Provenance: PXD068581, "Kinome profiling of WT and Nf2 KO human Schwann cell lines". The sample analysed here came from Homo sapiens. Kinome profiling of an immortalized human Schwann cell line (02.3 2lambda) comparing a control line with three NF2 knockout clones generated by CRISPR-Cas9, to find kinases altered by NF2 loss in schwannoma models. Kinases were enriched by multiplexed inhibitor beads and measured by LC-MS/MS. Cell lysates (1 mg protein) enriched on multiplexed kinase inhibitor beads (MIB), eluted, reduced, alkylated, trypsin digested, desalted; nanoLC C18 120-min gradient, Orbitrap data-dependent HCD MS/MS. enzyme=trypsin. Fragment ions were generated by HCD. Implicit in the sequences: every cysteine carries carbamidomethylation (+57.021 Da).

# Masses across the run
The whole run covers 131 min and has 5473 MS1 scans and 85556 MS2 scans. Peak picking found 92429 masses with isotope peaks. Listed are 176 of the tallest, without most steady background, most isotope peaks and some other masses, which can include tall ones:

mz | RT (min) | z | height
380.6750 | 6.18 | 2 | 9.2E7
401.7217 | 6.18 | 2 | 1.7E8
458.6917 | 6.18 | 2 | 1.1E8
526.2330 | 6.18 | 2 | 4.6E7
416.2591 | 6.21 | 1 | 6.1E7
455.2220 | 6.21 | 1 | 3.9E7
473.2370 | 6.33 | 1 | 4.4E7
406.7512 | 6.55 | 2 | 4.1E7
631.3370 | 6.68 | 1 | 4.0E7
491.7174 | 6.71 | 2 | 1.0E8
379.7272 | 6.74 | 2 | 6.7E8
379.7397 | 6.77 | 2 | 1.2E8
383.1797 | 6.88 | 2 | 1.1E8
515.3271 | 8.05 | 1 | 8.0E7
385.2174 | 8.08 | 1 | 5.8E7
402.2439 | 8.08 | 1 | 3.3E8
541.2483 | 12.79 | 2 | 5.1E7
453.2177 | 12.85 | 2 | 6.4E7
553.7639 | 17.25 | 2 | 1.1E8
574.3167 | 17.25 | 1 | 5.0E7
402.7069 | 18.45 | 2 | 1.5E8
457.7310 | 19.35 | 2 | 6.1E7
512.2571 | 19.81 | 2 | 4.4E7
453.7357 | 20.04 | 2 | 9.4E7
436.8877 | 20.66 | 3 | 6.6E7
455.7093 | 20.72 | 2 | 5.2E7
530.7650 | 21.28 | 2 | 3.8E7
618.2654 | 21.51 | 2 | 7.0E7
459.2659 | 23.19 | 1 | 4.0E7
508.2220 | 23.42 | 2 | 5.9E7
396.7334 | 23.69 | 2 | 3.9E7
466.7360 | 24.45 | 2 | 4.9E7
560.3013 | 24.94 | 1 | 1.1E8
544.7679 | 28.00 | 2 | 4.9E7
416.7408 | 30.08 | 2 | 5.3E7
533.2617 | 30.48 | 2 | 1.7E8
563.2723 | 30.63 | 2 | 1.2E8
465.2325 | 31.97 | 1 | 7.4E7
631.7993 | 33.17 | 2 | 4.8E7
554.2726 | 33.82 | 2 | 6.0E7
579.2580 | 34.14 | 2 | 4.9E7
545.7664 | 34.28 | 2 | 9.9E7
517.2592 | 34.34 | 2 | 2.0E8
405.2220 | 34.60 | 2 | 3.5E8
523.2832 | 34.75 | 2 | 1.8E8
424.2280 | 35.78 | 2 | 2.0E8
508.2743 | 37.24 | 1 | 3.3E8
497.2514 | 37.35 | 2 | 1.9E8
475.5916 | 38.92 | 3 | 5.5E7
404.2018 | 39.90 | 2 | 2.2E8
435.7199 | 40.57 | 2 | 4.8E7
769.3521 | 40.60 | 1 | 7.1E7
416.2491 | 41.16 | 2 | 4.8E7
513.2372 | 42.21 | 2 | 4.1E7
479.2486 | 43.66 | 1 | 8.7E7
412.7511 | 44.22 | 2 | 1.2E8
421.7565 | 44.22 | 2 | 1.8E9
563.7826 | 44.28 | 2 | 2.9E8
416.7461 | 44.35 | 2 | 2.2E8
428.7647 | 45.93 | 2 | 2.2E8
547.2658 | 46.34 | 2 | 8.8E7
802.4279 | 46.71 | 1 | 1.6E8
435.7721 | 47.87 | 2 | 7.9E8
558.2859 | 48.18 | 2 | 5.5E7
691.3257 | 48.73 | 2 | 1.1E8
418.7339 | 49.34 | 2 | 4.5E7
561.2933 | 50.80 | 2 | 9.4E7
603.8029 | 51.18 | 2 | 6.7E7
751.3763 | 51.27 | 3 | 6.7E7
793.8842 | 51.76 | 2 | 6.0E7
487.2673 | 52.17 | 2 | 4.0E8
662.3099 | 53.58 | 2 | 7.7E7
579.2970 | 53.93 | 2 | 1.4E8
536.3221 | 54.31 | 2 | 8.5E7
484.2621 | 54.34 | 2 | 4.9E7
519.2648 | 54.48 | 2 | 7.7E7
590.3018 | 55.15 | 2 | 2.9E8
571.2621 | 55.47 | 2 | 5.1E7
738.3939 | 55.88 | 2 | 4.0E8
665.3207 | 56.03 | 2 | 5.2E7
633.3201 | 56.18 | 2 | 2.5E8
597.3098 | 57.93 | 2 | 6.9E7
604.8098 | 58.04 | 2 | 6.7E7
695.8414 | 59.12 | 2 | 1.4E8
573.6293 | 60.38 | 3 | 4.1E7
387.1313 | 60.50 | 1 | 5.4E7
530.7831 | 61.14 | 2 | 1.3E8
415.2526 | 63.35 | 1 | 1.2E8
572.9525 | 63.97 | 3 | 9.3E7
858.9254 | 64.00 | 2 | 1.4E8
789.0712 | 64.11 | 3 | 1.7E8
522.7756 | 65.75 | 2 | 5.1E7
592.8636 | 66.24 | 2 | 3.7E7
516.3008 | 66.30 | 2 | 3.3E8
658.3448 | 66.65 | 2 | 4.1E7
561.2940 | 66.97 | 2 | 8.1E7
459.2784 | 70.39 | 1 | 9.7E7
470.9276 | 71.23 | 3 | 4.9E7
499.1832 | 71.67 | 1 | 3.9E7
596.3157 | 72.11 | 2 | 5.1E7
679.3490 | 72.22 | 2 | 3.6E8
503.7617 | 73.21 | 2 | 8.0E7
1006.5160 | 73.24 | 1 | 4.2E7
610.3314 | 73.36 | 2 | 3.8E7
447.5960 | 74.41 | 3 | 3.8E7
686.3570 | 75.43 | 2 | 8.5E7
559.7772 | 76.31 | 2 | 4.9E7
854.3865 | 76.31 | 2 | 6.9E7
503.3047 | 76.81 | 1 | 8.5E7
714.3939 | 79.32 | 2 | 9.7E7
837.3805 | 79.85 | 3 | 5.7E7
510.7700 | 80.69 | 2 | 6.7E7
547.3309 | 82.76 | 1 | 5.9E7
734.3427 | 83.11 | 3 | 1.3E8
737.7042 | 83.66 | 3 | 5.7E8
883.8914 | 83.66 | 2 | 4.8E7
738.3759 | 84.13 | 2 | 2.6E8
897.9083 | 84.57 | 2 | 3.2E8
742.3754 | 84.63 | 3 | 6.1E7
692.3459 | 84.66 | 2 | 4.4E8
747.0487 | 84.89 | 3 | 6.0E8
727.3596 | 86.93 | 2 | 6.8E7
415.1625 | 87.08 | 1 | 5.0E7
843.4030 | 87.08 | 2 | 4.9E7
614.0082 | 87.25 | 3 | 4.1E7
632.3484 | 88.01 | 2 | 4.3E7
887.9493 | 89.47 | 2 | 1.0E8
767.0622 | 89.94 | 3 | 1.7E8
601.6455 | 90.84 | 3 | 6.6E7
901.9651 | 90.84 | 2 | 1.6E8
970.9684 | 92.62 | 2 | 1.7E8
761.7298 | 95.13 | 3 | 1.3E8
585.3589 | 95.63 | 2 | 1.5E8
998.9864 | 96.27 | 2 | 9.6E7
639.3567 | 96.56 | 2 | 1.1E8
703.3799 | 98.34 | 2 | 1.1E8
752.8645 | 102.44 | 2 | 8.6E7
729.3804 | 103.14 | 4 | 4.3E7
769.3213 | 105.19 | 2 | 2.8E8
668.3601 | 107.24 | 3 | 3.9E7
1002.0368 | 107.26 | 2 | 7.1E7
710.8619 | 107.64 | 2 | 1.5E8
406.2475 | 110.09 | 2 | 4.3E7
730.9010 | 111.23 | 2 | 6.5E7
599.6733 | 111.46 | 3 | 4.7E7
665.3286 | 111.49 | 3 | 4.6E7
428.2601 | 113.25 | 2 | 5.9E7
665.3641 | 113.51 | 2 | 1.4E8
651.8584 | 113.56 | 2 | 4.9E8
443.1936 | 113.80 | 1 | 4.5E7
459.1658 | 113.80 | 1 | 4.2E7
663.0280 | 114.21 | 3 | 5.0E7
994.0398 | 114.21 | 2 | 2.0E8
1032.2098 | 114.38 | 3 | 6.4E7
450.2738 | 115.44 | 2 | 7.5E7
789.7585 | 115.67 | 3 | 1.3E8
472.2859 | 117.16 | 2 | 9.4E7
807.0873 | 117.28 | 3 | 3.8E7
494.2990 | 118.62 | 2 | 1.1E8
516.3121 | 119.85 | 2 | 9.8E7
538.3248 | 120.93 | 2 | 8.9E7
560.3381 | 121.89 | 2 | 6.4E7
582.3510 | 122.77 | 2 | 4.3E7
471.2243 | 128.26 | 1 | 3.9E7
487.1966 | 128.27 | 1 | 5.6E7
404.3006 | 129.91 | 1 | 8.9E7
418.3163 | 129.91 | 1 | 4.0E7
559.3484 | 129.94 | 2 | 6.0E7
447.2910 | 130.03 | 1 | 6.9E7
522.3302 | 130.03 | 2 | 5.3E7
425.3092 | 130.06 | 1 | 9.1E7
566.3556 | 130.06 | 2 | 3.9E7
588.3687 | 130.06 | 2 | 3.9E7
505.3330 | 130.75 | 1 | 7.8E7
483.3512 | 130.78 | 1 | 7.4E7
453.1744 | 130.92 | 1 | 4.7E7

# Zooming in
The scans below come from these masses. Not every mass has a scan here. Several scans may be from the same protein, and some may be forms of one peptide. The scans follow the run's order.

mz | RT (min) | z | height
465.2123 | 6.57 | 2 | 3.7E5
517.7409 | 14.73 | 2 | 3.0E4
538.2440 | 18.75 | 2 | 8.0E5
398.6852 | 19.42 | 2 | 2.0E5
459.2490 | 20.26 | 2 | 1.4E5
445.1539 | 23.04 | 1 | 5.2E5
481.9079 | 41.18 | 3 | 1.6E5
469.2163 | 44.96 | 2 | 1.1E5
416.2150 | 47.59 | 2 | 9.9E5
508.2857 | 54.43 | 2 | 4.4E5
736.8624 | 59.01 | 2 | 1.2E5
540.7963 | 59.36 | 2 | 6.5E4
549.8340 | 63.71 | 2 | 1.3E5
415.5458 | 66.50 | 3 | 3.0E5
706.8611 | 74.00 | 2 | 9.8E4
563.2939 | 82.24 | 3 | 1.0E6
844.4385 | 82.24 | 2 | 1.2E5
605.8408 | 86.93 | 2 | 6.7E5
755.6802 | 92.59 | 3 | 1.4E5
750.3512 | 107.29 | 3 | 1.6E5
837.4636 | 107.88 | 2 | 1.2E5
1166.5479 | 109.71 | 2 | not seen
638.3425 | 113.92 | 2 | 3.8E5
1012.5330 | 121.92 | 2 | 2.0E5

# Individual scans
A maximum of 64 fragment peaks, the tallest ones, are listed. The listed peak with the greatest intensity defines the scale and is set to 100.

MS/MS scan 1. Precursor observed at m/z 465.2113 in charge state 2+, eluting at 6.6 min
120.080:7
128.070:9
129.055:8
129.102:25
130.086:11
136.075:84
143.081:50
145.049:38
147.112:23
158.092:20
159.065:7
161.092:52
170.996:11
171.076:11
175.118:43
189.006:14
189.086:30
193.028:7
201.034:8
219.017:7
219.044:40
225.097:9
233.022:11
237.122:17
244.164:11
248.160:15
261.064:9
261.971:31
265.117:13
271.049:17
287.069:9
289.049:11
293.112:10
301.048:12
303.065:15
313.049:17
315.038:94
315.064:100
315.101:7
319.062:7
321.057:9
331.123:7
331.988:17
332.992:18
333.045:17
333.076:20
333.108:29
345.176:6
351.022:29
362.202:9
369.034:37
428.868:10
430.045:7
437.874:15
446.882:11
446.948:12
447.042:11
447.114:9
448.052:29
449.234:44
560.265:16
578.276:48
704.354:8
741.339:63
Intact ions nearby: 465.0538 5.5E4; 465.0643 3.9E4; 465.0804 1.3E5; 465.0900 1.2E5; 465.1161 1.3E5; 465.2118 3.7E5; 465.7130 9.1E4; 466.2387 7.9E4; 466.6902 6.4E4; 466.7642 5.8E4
Peptide matches:
1. STYESNTK (0.99)
Protein: Cytotoxic granule associated RNA binding protein TIA1 (TIA1, P31483)
Annotated peaks: 147.112 y1 | 248.160 y2 | 362.202 y3 | 449.234 y4 | 578.276 y5 | 741.339 y6 | 189.086 b2 | 129.102 y1-H2O | 130.086 y1-NH3 | 345.176 y3-NH3 | 560.265 y5-H2O | 171.076 b2-H2O | 161.092 a2 | 331.123 int(ESN) | 136.075 immonium Y

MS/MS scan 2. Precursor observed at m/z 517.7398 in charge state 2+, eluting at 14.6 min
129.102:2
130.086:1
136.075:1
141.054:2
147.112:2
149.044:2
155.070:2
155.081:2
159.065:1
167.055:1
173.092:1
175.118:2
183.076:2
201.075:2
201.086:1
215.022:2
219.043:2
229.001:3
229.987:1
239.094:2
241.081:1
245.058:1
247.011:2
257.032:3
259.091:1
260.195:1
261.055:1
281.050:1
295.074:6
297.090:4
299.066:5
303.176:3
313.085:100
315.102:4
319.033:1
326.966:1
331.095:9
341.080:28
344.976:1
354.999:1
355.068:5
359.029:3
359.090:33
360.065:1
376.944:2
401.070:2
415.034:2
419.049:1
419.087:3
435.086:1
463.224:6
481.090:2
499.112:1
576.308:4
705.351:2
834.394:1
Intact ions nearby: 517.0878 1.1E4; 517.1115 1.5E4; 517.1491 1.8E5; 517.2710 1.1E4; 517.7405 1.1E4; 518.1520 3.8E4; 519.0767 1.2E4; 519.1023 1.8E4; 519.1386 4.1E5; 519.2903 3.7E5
Peptide matches:
1. EAEEISSNR (0.90)
Protein: Conserved oligomeric Golgi complex subunit 8 (COG8, Q96MW5)
Annotated peaks: 175.118 y1 | 463.224 y4 | 576.308 y5 | 705.351 y6 | 834.394 y7 | 201.086 b2 | 183.076 b2-H2O | 173.092 a2

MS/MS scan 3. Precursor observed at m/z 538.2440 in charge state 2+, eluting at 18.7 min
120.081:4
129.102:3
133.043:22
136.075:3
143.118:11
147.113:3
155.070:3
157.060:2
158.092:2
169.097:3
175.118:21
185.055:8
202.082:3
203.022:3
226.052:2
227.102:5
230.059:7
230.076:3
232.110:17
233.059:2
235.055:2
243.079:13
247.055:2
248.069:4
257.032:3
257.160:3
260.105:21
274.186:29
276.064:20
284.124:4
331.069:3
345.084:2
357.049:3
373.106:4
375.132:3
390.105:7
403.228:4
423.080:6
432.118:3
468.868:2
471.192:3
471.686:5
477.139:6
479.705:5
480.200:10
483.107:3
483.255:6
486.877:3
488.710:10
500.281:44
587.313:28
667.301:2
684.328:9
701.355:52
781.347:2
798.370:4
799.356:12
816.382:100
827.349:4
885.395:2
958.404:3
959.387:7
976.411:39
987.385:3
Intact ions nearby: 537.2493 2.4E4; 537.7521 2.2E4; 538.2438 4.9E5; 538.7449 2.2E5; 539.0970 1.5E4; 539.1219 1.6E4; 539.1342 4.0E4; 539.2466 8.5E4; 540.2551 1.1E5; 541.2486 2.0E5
Peptide matches:
1. VCDNSPEVR (0.99)
Protein: Importin-5 (IPO5, O00410)
Annotated peaks: 175.118 y1 | 274.186 y2 | 403.228 y3 | 500.281 y4 | 587.313 y5 | 701.355 y6 | 816.382 y7 | 976.411 y8 | 488.710 y8^2+ | 260.105 b2 | 375.132 b3 | 158.092 y1-NH3 | 257.160 y2-NH3 | 483.255 y4-NH3 | 684.328 y6-NH3 | 798.370 y7-H2O | 799.356 y7-NH3 | 958.404 y8-H2O | 959.387 y8-NH3 | 479.705 y8-H2O^2+ | 480.200 y8-NH3^2+ | 232.110 a2 | 202.082 int(NS) | 227.102 int(PE) | 230.076 int(DN) | 248.069 int(CD-CO) | 276.064 int(CD) | 390.105 int(CDN) | 477.139 int(CDNS) | 133.043 immonium C(cam)

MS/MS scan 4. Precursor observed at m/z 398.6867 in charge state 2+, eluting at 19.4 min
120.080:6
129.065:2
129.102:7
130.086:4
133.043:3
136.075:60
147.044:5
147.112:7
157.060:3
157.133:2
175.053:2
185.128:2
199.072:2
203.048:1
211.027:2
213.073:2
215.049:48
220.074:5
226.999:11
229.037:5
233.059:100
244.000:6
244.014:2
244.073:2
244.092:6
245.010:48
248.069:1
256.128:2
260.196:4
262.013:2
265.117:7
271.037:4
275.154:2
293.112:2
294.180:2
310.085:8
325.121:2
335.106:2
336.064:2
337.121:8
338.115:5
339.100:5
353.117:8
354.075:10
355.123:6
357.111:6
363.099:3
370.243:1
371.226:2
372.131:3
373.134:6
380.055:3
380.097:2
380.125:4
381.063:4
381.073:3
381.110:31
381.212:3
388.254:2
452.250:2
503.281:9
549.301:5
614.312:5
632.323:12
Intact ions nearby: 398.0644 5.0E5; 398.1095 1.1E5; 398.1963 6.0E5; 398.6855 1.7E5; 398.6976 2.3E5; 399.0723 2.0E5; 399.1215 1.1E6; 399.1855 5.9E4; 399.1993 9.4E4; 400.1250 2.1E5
Peptide matches:
1. CSPASFK (0.80)
Protein: Importin-5 (IPO5, O00410), if the peptide is right
Annotated peaks: 147.112 y1 | 294.180 y2 | 381.212 y3 | 452.250 y4 | 549.301 y5 | 275.154 y5^2+ | 248.069 b2 | 129.102 y1-H2O | 130.086 y1-NH3 | 133.043 a1 | 220.074 a2 | 120.080 immonium F

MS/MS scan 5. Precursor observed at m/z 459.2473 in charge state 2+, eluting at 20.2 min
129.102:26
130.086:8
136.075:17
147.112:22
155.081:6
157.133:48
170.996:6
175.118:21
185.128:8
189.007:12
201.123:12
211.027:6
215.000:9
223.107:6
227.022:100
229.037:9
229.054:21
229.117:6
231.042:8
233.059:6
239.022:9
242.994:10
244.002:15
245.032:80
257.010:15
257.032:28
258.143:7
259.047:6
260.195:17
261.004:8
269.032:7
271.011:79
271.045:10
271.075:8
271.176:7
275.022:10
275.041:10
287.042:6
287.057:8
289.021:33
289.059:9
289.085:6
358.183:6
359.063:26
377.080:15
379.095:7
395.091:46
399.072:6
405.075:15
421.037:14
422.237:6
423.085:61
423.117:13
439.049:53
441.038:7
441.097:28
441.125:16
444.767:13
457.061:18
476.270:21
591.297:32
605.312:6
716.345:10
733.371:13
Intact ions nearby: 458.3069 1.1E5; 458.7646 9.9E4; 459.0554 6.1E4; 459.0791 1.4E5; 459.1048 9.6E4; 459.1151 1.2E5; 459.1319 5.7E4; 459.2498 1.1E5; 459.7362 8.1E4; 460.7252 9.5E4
Peptide matches:
1. AIQETVEK (0.90)
Protein: Conserved oligomeric Golgi complex subunit 8 (COG8, Q96MW5)
Annotated peaks: 147.112 y1 | 476.270 y4 | 605.312 y5 | 733.371 y6 | 185.128 b2 | 129.102 y1-H2O | 130.086 y1-NH3 | 258.143 y2-H2O | 716.345 y6-NH3 | 358.183 y6-H2O^2+ | 157.133 a2

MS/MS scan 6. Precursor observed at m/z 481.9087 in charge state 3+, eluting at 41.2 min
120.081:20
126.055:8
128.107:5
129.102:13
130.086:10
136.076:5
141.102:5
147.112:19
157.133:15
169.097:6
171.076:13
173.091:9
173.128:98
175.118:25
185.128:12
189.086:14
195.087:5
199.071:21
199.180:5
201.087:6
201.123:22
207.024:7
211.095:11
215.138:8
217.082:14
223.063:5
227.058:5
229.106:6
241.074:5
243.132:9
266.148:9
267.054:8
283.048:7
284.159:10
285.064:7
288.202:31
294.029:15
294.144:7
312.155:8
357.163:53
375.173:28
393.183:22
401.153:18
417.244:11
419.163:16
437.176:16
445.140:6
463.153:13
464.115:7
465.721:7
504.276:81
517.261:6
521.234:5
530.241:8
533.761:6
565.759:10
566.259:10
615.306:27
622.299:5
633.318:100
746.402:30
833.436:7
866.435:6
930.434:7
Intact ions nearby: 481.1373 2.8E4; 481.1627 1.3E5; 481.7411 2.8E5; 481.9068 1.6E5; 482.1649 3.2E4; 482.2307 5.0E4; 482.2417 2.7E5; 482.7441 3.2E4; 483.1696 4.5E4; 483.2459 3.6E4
Peptide matches:
1. SIIAEGEM[Oxidation]HEAIK (0.85)
Protein: Importin-5 (IPO5, O00410)
Annotated peaks: 147.112 y1 | 930.434 y8 | 465.721 y8^2+ | 530.241 y9^2+ | 565.759 y10^2+ | 622.299 y11^2+ | 201.123 b2 | 129.102 y1-H2O | 130.086 y1-NH3 | 866.435 y8-CH4SO | 521.234 y9-H2O^2+ | 533.761 y10-CH4SO^2+ | 173.128 a2 | 566.259 y10^2+ M+1

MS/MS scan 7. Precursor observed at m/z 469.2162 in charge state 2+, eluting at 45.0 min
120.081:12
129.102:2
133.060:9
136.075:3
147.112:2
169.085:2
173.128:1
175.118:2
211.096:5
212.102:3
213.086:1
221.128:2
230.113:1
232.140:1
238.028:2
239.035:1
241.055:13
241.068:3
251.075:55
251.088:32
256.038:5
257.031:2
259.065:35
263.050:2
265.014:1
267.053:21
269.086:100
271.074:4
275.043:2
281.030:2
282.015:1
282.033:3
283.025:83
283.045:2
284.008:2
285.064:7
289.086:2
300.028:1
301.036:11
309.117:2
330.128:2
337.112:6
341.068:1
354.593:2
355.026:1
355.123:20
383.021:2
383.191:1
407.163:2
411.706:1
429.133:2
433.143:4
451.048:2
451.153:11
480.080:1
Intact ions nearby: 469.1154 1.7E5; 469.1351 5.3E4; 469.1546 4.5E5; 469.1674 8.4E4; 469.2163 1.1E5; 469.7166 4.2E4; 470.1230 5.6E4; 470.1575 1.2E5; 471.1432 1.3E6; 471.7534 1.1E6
Peptide matches: none found

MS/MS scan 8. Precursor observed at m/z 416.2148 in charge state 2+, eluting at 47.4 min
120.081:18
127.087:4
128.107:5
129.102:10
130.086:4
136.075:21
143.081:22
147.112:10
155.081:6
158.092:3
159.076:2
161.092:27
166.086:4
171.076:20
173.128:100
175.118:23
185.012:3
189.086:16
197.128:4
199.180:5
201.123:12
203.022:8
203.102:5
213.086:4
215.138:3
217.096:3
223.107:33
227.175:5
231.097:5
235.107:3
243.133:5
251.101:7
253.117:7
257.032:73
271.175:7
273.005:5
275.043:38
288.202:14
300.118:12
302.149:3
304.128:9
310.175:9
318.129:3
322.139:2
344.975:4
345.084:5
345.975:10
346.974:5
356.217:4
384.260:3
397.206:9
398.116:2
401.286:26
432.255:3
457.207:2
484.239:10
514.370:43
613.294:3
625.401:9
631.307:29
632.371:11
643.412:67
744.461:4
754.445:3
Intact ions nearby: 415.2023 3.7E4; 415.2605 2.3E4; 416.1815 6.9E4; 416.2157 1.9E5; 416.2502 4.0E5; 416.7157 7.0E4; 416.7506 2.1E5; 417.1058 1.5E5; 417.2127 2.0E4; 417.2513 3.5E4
Peptide matches:
1. SIFSSYK (0.80)
Protein: Importin-5 (IPO5, O00410), if the peptide is right
Annotated peaks: 147.112 y1 | 310.175 y2 | 397.206 y3 | 484.239 y4 | 631.307 y5 | 201.123 b2 | 129.102 y1-H2O | 130.086 y1-NH3 | 613.294 y5-H2O | 173.128 a2 | 304.128 int(FSS-H2O) | 322.139 int(FSS) | 120.081 immonium F | 136.075 immonium Y

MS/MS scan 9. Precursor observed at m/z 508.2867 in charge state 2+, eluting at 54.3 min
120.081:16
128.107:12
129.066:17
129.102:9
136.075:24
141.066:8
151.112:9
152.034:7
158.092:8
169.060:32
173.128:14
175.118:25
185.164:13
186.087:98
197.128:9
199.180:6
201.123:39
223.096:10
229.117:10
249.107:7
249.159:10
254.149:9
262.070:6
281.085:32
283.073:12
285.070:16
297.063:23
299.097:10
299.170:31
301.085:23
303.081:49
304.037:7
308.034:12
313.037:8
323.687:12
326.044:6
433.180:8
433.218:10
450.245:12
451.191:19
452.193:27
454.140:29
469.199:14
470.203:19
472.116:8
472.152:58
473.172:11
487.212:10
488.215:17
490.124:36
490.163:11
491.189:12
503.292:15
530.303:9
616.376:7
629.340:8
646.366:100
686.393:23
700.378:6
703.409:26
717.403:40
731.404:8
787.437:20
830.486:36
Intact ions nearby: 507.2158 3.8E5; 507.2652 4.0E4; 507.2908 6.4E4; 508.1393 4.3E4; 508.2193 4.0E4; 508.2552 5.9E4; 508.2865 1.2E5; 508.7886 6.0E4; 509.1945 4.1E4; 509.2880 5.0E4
Peptide matches:
1. GQLAPVFQR (0.99)
Protein: Conserved oligomeric Golgi complex subunit 8 (COG8, Q96MW5)
Annotated peaks: 175.118 y1 | 450.245 y3 | 646.366 y5 | 323.687 y5^2+ | 717.403 y6 | 830.486 y7 | 186.087 b2 | 299.170 b3 | 433.218 y3-NH3 | 629.340 y5-NH3 | 700.378 y6-NH3 | 169.060 b2-NH3 | 158.092 a2 | 120.081 immonium F

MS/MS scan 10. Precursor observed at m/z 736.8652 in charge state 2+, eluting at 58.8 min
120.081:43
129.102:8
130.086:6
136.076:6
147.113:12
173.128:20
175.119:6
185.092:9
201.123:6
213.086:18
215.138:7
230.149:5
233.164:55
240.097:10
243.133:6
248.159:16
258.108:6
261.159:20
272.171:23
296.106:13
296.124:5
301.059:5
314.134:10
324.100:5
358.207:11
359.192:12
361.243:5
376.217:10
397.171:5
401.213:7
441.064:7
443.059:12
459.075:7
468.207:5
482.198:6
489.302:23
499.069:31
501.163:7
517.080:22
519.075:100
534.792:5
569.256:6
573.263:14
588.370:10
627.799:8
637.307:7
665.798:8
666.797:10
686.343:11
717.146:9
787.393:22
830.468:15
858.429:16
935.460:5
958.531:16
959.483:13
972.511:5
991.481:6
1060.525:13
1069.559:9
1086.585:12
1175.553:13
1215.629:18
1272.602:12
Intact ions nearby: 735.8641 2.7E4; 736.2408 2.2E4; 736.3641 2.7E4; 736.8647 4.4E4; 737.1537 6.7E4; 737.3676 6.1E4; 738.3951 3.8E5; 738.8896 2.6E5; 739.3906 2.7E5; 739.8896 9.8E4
Peptide matches:
1. SLPDTTATLGDEPR (0.99)
Protein: Choline kinase alpha (CHKA, P35790)
Annotated peaks: 175.119 y1 | 272.171 y2 | 401.213 y3 | 573.263 y5 | 858.429 y8 | 959.483 y9 | 1060.525 y10 | 1175.553 y11 | 1272.602 y12 | 201.123 b2 | 627.799 y12-H2O^2+ | 173.128 a2 | 296.124 int(PDT-H2O) | 314.134 int(PDT)

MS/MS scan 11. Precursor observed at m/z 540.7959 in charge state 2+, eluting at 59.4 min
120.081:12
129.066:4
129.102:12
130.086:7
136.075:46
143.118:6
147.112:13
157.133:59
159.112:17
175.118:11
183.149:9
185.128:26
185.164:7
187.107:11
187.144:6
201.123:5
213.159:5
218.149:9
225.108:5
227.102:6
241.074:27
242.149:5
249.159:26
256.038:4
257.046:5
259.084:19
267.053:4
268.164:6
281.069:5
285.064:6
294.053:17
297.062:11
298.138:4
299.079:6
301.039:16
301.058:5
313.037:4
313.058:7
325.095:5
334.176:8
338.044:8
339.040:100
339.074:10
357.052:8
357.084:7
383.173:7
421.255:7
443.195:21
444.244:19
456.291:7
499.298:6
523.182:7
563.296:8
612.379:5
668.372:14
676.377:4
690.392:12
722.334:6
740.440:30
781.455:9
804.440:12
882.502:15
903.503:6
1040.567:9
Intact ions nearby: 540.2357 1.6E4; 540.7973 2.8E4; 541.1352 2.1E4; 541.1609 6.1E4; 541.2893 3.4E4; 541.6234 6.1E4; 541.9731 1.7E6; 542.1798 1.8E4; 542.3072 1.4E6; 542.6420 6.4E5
Peptide matches:
1. LYGAILQM[Oxidation]R (0.90)
Protein: Choline kinase alpha (CHKA, P35790)
Annotated peaks: 175.118 y1 | 563.296 y4 | 676.377 y5 | 804.440 y7 | 334.176 b3 | 499.298 y4-CH4SO | 612.379 y5-CH4SO | 740.440 y7-CH4SO | 903.503 y8-CH4SO | 249.159 a2 | 136.075 immonium Y

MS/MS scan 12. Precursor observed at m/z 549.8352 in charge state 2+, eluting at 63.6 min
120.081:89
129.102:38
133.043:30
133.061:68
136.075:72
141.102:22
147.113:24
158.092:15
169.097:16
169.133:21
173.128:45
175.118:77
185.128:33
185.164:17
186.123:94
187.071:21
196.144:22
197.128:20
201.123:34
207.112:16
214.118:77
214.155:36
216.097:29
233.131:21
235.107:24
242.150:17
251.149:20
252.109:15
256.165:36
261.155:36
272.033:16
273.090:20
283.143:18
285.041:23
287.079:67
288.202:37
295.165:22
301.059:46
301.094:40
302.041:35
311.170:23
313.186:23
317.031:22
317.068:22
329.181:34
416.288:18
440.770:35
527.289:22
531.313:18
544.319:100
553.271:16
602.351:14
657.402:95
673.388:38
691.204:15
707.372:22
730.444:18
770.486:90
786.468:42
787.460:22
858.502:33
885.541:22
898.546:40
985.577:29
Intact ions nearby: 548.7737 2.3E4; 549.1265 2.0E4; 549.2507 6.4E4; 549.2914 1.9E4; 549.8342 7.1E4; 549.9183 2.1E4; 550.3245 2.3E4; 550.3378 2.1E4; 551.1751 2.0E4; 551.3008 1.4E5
Peptide matches:
1. LSQLIQQLR (0.99)
Protein: Conserved oligomeric Golgi complex subunit 8 (COG8, Q96MW5)
Annotated peaks: 175.118 y1 | 288.202 y2 | 544.319 y4 | 657.402 y5 | 770.486 y6 | 898.546 y7 | 985.577 y8 | 201.123 b2 | 329.181 b3 | 158.092 y1-NH3 | 527.289 y4-NH3 | 311.170 b3-H2O | 173.128 a2

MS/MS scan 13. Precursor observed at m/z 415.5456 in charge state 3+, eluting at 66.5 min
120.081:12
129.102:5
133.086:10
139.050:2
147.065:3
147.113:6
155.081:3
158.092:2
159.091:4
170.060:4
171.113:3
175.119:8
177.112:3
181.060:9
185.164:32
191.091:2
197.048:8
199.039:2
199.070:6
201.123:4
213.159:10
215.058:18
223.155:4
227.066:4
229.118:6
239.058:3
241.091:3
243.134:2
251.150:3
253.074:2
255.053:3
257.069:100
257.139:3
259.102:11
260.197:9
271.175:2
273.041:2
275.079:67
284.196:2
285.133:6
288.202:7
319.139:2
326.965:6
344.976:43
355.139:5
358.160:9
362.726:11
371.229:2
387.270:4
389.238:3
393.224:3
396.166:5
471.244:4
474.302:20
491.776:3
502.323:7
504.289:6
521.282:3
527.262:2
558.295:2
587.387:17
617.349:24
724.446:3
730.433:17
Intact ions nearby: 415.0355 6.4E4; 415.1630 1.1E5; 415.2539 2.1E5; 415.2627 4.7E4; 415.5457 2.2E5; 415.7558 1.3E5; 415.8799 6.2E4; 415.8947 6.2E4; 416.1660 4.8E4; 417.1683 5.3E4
Peptide matches:
1. EDEFHISVIR (0.99)
Protein: Choline kinase alpha (CHKA, P35790)
Annotated peaks: 175.119 y1 | 288.202 y2 | 387.270 y3 | 474.302 y4 | 587.387 y5 | 724.446 y6 | 362.726 y6^2+ | 558.295 y9^2+ | 158.092 y1-NH3 | 271.175 y2-NH3 | 491.776 y8-H2O^2+ | 227.066 b2-H2O | 120.081 immonium F
Looks chimeric with: VLDLELK/2 at m/z 415.25, with 147.113 y1 | 213.159 b2 | 260.197 y2 | 389.238 y3 | 502.323 y4 | 617.349 y5 | 730.433 y6

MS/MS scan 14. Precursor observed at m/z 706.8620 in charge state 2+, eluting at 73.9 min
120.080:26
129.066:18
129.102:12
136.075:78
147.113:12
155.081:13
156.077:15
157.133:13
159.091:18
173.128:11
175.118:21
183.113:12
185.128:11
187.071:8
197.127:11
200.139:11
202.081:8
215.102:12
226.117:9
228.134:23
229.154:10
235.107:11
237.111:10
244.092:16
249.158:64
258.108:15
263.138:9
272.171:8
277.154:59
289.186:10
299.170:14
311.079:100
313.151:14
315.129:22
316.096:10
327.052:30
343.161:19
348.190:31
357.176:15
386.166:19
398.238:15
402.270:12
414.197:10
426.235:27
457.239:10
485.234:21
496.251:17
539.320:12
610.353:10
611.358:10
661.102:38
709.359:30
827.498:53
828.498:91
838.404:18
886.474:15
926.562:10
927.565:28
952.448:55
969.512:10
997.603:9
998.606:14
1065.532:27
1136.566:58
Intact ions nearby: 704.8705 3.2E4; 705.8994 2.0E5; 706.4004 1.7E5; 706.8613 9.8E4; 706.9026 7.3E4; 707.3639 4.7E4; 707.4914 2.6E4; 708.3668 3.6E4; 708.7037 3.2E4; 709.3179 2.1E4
Peptide matches:
1. IYALNENVSSFR (0.99)
Protein: UV radiation resistance-associated gene protein (UVRAG, Q9P2Y5)
Annotated peaks: 175.118 y1 | 496.251 y4 | 709.359 y6 | 838.404 y7 | 952.448 y8 | 1065.532 y9 | 1136.566 y10 | 277.154 b2 | 348.190 b3 | 249.158 a2 | 299.170 int(ALN) | 343.161 int(ENV) | 357.176 int(LNE) | 120.080 immonium F | 136.075 immonium Y

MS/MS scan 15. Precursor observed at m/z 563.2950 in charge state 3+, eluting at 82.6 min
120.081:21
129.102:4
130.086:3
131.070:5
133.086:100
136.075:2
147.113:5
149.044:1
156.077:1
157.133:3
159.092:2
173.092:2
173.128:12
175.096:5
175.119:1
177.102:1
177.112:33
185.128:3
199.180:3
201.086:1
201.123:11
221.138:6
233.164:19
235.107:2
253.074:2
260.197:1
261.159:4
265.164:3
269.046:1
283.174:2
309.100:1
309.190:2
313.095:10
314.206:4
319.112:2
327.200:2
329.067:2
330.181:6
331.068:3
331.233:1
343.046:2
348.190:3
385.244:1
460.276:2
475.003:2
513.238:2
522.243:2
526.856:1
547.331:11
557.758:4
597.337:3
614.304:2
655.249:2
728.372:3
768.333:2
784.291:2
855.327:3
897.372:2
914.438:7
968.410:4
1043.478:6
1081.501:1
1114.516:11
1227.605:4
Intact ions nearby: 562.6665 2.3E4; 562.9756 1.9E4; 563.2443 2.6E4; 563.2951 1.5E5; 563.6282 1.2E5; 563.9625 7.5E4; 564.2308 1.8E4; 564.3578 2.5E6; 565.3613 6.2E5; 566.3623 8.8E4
Peptide matches:
1. IFSIIAEGEMHEAIK (0.99)
Protein: Importin-5 (IPO5, O00410)
Annotated peaks: 147.113 y1 | 260.197 y2 | 331.233 y3 | 460.276 y4 | 597.337 y5 | 728.372 y6 | 914.438 y8 | 1043.478 y9 | 522.243 y9^2+ | 1114.516 y10 | 557.758 y10^2+ | 1227.605 y11 | 614.304 y11^2+ | 261.159 b2 | 348.190 b3 | 129.102 y1-H2O | 130.086 y1-NH3 | 314.206 y3-NH3 | 513.238 y9-H2O^2+ | 330.181 b3-H2O | 233.164 a2 | 385.244 int(SIIA) | 120.081 immonium F

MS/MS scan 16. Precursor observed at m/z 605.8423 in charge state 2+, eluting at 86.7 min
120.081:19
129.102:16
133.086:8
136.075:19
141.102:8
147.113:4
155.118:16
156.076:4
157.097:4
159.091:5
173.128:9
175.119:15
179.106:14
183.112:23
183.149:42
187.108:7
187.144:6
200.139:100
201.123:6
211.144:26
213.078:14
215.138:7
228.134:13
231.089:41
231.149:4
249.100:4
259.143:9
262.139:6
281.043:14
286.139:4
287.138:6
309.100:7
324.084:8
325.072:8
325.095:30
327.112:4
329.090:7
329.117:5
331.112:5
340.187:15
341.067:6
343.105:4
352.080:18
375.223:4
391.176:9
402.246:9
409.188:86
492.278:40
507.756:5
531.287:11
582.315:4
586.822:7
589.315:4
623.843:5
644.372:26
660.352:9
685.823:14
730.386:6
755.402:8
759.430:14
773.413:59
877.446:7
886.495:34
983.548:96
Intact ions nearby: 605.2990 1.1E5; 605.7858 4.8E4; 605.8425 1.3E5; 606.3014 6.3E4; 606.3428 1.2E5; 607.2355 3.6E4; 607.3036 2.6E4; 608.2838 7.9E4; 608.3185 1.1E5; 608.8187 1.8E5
Peptide matches:
1. NLPLELENLR (0.99)
Protein: Choline kinase alpha (CHKA, P35790)
Annotated peaks: 175.119 y1 | 402.246 y3 | 531.287 y4 | 644.372 y5 | 773.413 y6 | 886.495 y7 | 983.548 y8 | 492.278 y8^2+ | 228.134 b2 | 755.402 y6-H2O | 200.139 a2 | 340.187 int(PLE) | 582.315 int(PLELE)

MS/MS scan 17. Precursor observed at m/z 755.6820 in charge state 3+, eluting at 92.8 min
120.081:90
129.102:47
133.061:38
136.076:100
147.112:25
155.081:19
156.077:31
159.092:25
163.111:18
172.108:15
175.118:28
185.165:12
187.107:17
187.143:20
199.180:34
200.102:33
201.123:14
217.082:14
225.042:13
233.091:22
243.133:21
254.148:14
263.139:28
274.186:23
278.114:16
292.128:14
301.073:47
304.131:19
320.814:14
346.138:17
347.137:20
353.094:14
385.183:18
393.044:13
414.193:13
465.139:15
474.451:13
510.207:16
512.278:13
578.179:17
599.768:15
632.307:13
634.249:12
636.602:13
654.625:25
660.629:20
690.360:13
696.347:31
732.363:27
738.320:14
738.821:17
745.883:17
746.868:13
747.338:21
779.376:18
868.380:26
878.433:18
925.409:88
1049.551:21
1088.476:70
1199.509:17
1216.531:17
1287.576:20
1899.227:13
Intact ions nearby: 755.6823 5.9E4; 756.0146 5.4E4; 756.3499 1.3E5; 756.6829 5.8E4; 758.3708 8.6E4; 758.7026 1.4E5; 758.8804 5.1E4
Peptide matches:
1. QAAAYGLGVM[Oxidation]AQYGGDNYRPF (0.90)
Protein: Importin-5 (IPO5, O00410)
Annotated peaks: 263.139 y2 | 696.347 y5 | 868.380 y7 | 925.409 y8 | 1088.476 y9 | 1216.531 y10 | 1287.576 y11 | 200.102 b2 | 732.363 b8 | 1199.509 y10-NH3 | 599.768 y10-H2O^2+ | 172.108 a2 | 278.114 int(YGG) | 292.128 int(AYG) | 304.131 int(GVM[Oxidation]) | 347.137 int(M[Oxidation]AQ) | 120.081 immonium F | 136.076 immonium Y

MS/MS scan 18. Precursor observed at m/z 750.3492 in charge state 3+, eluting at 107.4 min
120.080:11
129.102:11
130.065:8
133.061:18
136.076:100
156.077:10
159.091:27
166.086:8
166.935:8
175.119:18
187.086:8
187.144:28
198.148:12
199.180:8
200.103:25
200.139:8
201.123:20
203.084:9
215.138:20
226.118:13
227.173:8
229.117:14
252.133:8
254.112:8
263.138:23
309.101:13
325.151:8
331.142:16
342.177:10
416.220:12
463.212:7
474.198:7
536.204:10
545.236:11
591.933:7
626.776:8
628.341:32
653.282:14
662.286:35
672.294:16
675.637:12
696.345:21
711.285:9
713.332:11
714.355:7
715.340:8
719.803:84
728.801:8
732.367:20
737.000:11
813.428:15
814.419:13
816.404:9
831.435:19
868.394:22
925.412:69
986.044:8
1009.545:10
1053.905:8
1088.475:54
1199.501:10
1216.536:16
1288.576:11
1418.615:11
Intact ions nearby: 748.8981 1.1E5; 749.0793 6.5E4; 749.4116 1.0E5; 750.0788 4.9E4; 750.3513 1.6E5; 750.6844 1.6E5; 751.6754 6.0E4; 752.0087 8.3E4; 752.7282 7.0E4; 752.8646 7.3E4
Relative to scan 17, the neutral mass is about 16.00 Da lighter. Recurring here: scan 17's b2, b8, y2, y5, y7, y8, y9 and y10.
Peptide matches:
1. QAAAYGLGVMAQYGGDNYRPF (0.99)
Protein: Importin-5 (IPO5, O00410)
Annotated peaks: 166.086 y1 | 263.138 y2 | 696.345 y5 | 868.394 y7 | 925.412 y8 | 463.212 y8^2+ | 1088.475 y9 | 1216.536 y10 | 1418.615 y12 | 200.103 b2 | 342.177 b4 | 732.367 b8 | 831.435 b9 | 1199.501 y10-NH3 | 254.112 b3-NH3 | 325.151 b4-NH3 | 545.236 b6-NH3 | 714.355 b8-H2O | 715.340 b8-NH3 | 813.428 b9-H2O | 203.084 int(MA) | 331.142 int(MAQ) | 120.080 immonium F | 136.076 immonium Y

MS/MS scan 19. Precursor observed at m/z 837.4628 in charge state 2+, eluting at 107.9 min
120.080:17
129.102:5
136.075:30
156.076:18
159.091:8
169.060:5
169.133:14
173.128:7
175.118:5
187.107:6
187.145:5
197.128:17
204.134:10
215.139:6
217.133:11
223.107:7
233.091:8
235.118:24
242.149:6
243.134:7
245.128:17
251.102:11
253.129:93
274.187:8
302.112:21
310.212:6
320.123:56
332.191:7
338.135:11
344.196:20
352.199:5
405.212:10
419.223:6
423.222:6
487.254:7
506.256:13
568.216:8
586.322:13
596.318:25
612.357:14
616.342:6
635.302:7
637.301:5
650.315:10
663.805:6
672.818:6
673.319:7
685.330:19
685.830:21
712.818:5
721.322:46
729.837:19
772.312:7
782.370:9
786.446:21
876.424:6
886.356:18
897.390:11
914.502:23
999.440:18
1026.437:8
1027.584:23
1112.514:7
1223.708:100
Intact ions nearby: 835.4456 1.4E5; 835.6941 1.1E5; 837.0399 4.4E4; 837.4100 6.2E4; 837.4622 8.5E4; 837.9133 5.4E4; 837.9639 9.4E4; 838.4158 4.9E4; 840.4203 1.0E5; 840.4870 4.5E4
Peptide matches:
1. YSSIPVIQGIVNEVR (0.99)
Protein: Conserved oligomeric Golgi complex subunit 8 (COG8, Q96MW5)
Annotated peaks: 175.118 y1 | 274.187 y2 | 616.342 y5 | 786.446 y7 | 914.502 y8 | 1027.584 y9 | 1223.708 y11 | 612.357 y11^2+ | 251.102 b2 | 338.135 b3 | 233.091 b2-H2O | 320.123 b3-H2O | 223.107 a2 | 310.212 int(IPV) | 136.075 immonium Y

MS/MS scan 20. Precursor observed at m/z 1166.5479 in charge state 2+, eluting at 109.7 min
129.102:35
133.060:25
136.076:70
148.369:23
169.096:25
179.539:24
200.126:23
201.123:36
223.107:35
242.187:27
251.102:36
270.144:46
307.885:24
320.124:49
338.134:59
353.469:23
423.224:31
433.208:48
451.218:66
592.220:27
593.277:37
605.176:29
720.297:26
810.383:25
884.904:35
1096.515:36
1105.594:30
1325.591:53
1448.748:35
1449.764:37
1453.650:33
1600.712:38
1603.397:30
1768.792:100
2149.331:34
Peptide matches:
1. ISSYLPAFQNDFENLSTEEK (0.90)
Protein: Choline kinase alpha (CHKA, P35790)
Annotated peaks: 593.277 y5 | 1096.515 y9 | 1325.591 y11 | 1453.650 y12 | 1600.712 y13 | 1768.792 y15 | 884.904 y15^2+ | 201.123 b2 | 451.218 b4 | 129.102 y1-H2O | 270.144 b3-H2O | 433.208 b4-H2O | 423.224 a4 | 169.096 int(PA) | 223.107 int(SY-CO) | 251.102 int(SY) | 320.124 int(SSY-H2O) | 338.134 int(SSY) | 136.076 immonium Y

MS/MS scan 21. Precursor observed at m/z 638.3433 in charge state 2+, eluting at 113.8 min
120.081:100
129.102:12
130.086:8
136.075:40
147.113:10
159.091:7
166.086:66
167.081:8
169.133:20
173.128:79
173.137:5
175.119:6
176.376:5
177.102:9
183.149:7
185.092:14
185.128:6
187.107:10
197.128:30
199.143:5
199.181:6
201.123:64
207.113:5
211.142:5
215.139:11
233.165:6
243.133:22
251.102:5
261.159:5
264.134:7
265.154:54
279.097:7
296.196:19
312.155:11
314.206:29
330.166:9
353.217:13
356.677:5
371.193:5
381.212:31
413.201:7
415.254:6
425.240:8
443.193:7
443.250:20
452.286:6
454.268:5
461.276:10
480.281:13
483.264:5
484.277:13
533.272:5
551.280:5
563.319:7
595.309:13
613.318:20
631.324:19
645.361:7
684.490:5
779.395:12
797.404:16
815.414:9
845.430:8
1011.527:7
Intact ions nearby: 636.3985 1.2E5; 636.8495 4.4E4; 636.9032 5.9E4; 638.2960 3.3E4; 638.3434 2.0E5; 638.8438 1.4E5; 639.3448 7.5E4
Peptide matches:
1. SLLESTPSPVVF (0.99)
Protein: Choline kinase alpha (CHKA, P35790)
Annotated peaks: 166.086 y1 | 265.154 y2 | 461.276 y4 | 645.361 y6 | 201.123 b2 | 314.206 b3 | 443.250 b4 | 631.324 b6 | 815.414 b8 | 1011.527 b10 | 296.196 b3-H2O | 425.240 b4-H2O | 613.318 b6-H2O | 797.404 b8-H2O | 173.128 a2 | 415.254 a4 | 167.081 int(PS-H2O) | 169.133 int(PV-CO) | 185.092 int(PS) | 197.128 int(PV) | 199.143 int(VV) | 215.139 int(LE-CO) | 243.133 int(LE) | 312.155 int(LES-H2O) | 330.166 int(LES) | 381.212 int(PSPV) | 480.281 int(PSPVV) | 120.081 immonium F

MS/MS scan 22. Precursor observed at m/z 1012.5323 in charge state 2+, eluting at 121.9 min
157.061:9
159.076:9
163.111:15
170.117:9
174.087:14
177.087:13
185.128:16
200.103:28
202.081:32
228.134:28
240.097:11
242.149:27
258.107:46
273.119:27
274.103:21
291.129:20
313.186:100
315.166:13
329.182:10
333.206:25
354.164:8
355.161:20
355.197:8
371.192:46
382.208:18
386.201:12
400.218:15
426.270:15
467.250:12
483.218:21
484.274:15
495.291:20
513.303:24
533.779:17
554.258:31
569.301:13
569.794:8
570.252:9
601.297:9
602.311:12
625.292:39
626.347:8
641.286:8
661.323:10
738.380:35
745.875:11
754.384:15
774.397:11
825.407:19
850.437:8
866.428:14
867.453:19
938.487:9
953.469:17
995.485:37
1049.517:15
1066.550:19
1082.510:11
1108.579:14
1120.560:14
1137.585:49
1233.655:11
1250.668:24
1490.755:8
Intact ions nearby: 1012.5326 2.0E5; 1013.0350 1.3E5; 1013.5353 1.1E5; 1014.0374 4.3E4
Peptide matches:
1. IAQLSPEQQAAIQELLNSA (0.99)
Protein: Importin-5 (IPO5, O00410)
Annotated peaks: 177.087 y2 | 291.129 y3 | 774.397 y7 | 185.128 b2 | 313.186 b3 | 426.270 b4 | 513.303 b5 | 867.453 b8 | 1066.550 b10 | 1137.585 b11 | 1250.668 b12 | 159.076 y2-H2O | 273.119 y3-H2O | 274.103 y3-NH3 | 386.201 y4-H2O | 495.291 b5-H2O | 850.437 b8-NH3 | 1049.517 b10-NH3 | 1120.560 b11-NH3 | 1233.655 b12-NH3 | 1490.755 b14-NH3 | 315.166 int(LNS) | 329.182 int(QLS) | 355.161 int(PEQ) | 371.192 int(IQE) | 400.218 int(AQLS) | 483.218 int(PEQQ) | 484.274 int(IQEL) | 554.258 int(PEQQA) | 625.292 int(PEQQAA)

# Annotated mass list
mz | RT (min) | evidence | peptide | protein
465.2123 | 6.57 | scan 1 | STYESNTK | TIA1
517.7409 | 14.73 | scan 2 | EAEEISSNR | COG8
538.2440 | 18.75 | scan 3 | VCDNSPEVR | IPO5
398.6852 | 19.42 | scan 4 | CSPASFK (uncertain) | IPO5, if the peptide is right
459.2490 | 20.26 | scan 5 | AIQETVEK | COG8
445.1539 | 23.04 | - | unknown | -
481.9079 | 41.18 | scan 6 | SIIAEGEM[Oxidation]HEAIK | IPO5
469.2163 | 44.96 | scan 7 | unknown | -
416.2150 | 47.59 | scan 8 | SIFSSYK (uncertain) | IPO5, if the peptide is right
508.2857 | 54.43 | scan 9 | GQLAPVFQR | COG8
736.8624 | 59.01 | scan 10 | SLPDTTATLGDEPR | CHKA
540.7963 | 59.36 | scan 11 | LYGAILQM[Oxidation]R | CHKA
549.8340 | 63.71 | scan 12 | LSQLIQQLR | COG8
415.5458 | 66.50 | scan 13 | EDEFHISVIR | CHKA
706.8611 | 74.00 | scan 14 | IYALNENVSSFR | UVRAG
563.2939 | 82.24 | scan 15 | IFSIIAEGEMHEAIK | IPO5
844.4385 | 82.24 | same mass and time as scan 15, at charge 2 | IFSIIAEGEMHEAIK | IPO5
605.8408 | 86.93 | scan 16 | NLPLELENLR | CHKA
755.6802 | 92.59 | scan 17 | QAAAYGLGVM[Oxidation]AQYGGDNYRPF | IPO5
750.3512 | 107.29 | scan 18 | QAAAYGLGVMAQYGGDNYRPF | IPO5
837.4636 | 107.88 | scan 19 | YSSIPVIQGIVNEVR | COG8
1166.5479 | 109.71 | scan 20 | ISSYLPAFQNDFENLSTEEK | CHKA
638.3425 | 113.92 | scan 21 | SLLESTPSPVVF | CHKA
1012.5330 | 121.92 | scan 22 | IAQLSPEQQAAIQELLNSA | IPO5

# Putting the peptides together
- Scans 2, 5, 9, 12 and 19: 5 peptides of Conserved oligomeric Golgi complex subunit 8 (COG8, Q96MW5). These scans cover residues 131-139, 188-202, 209-217, 365-373 and 382-389 of its 612 residues.
- Scans 3, 6, 15, 17, 18 and 22: 5 peptides of Importin-5 (IPO5, O00410). These scans cover residues 914-943, 1038-1052 and 1079-1097 of its 1097 residues. Scans 4 and 8 may belong here too.
- Scans 10, 11, 13, 16, 20 and 21: 6 peptides of Choline kinase alpha (CHKA, P35790). These scans cover residues 108-117, 128-141, 147-155, 281-302 and 379-398 of its 457 residues.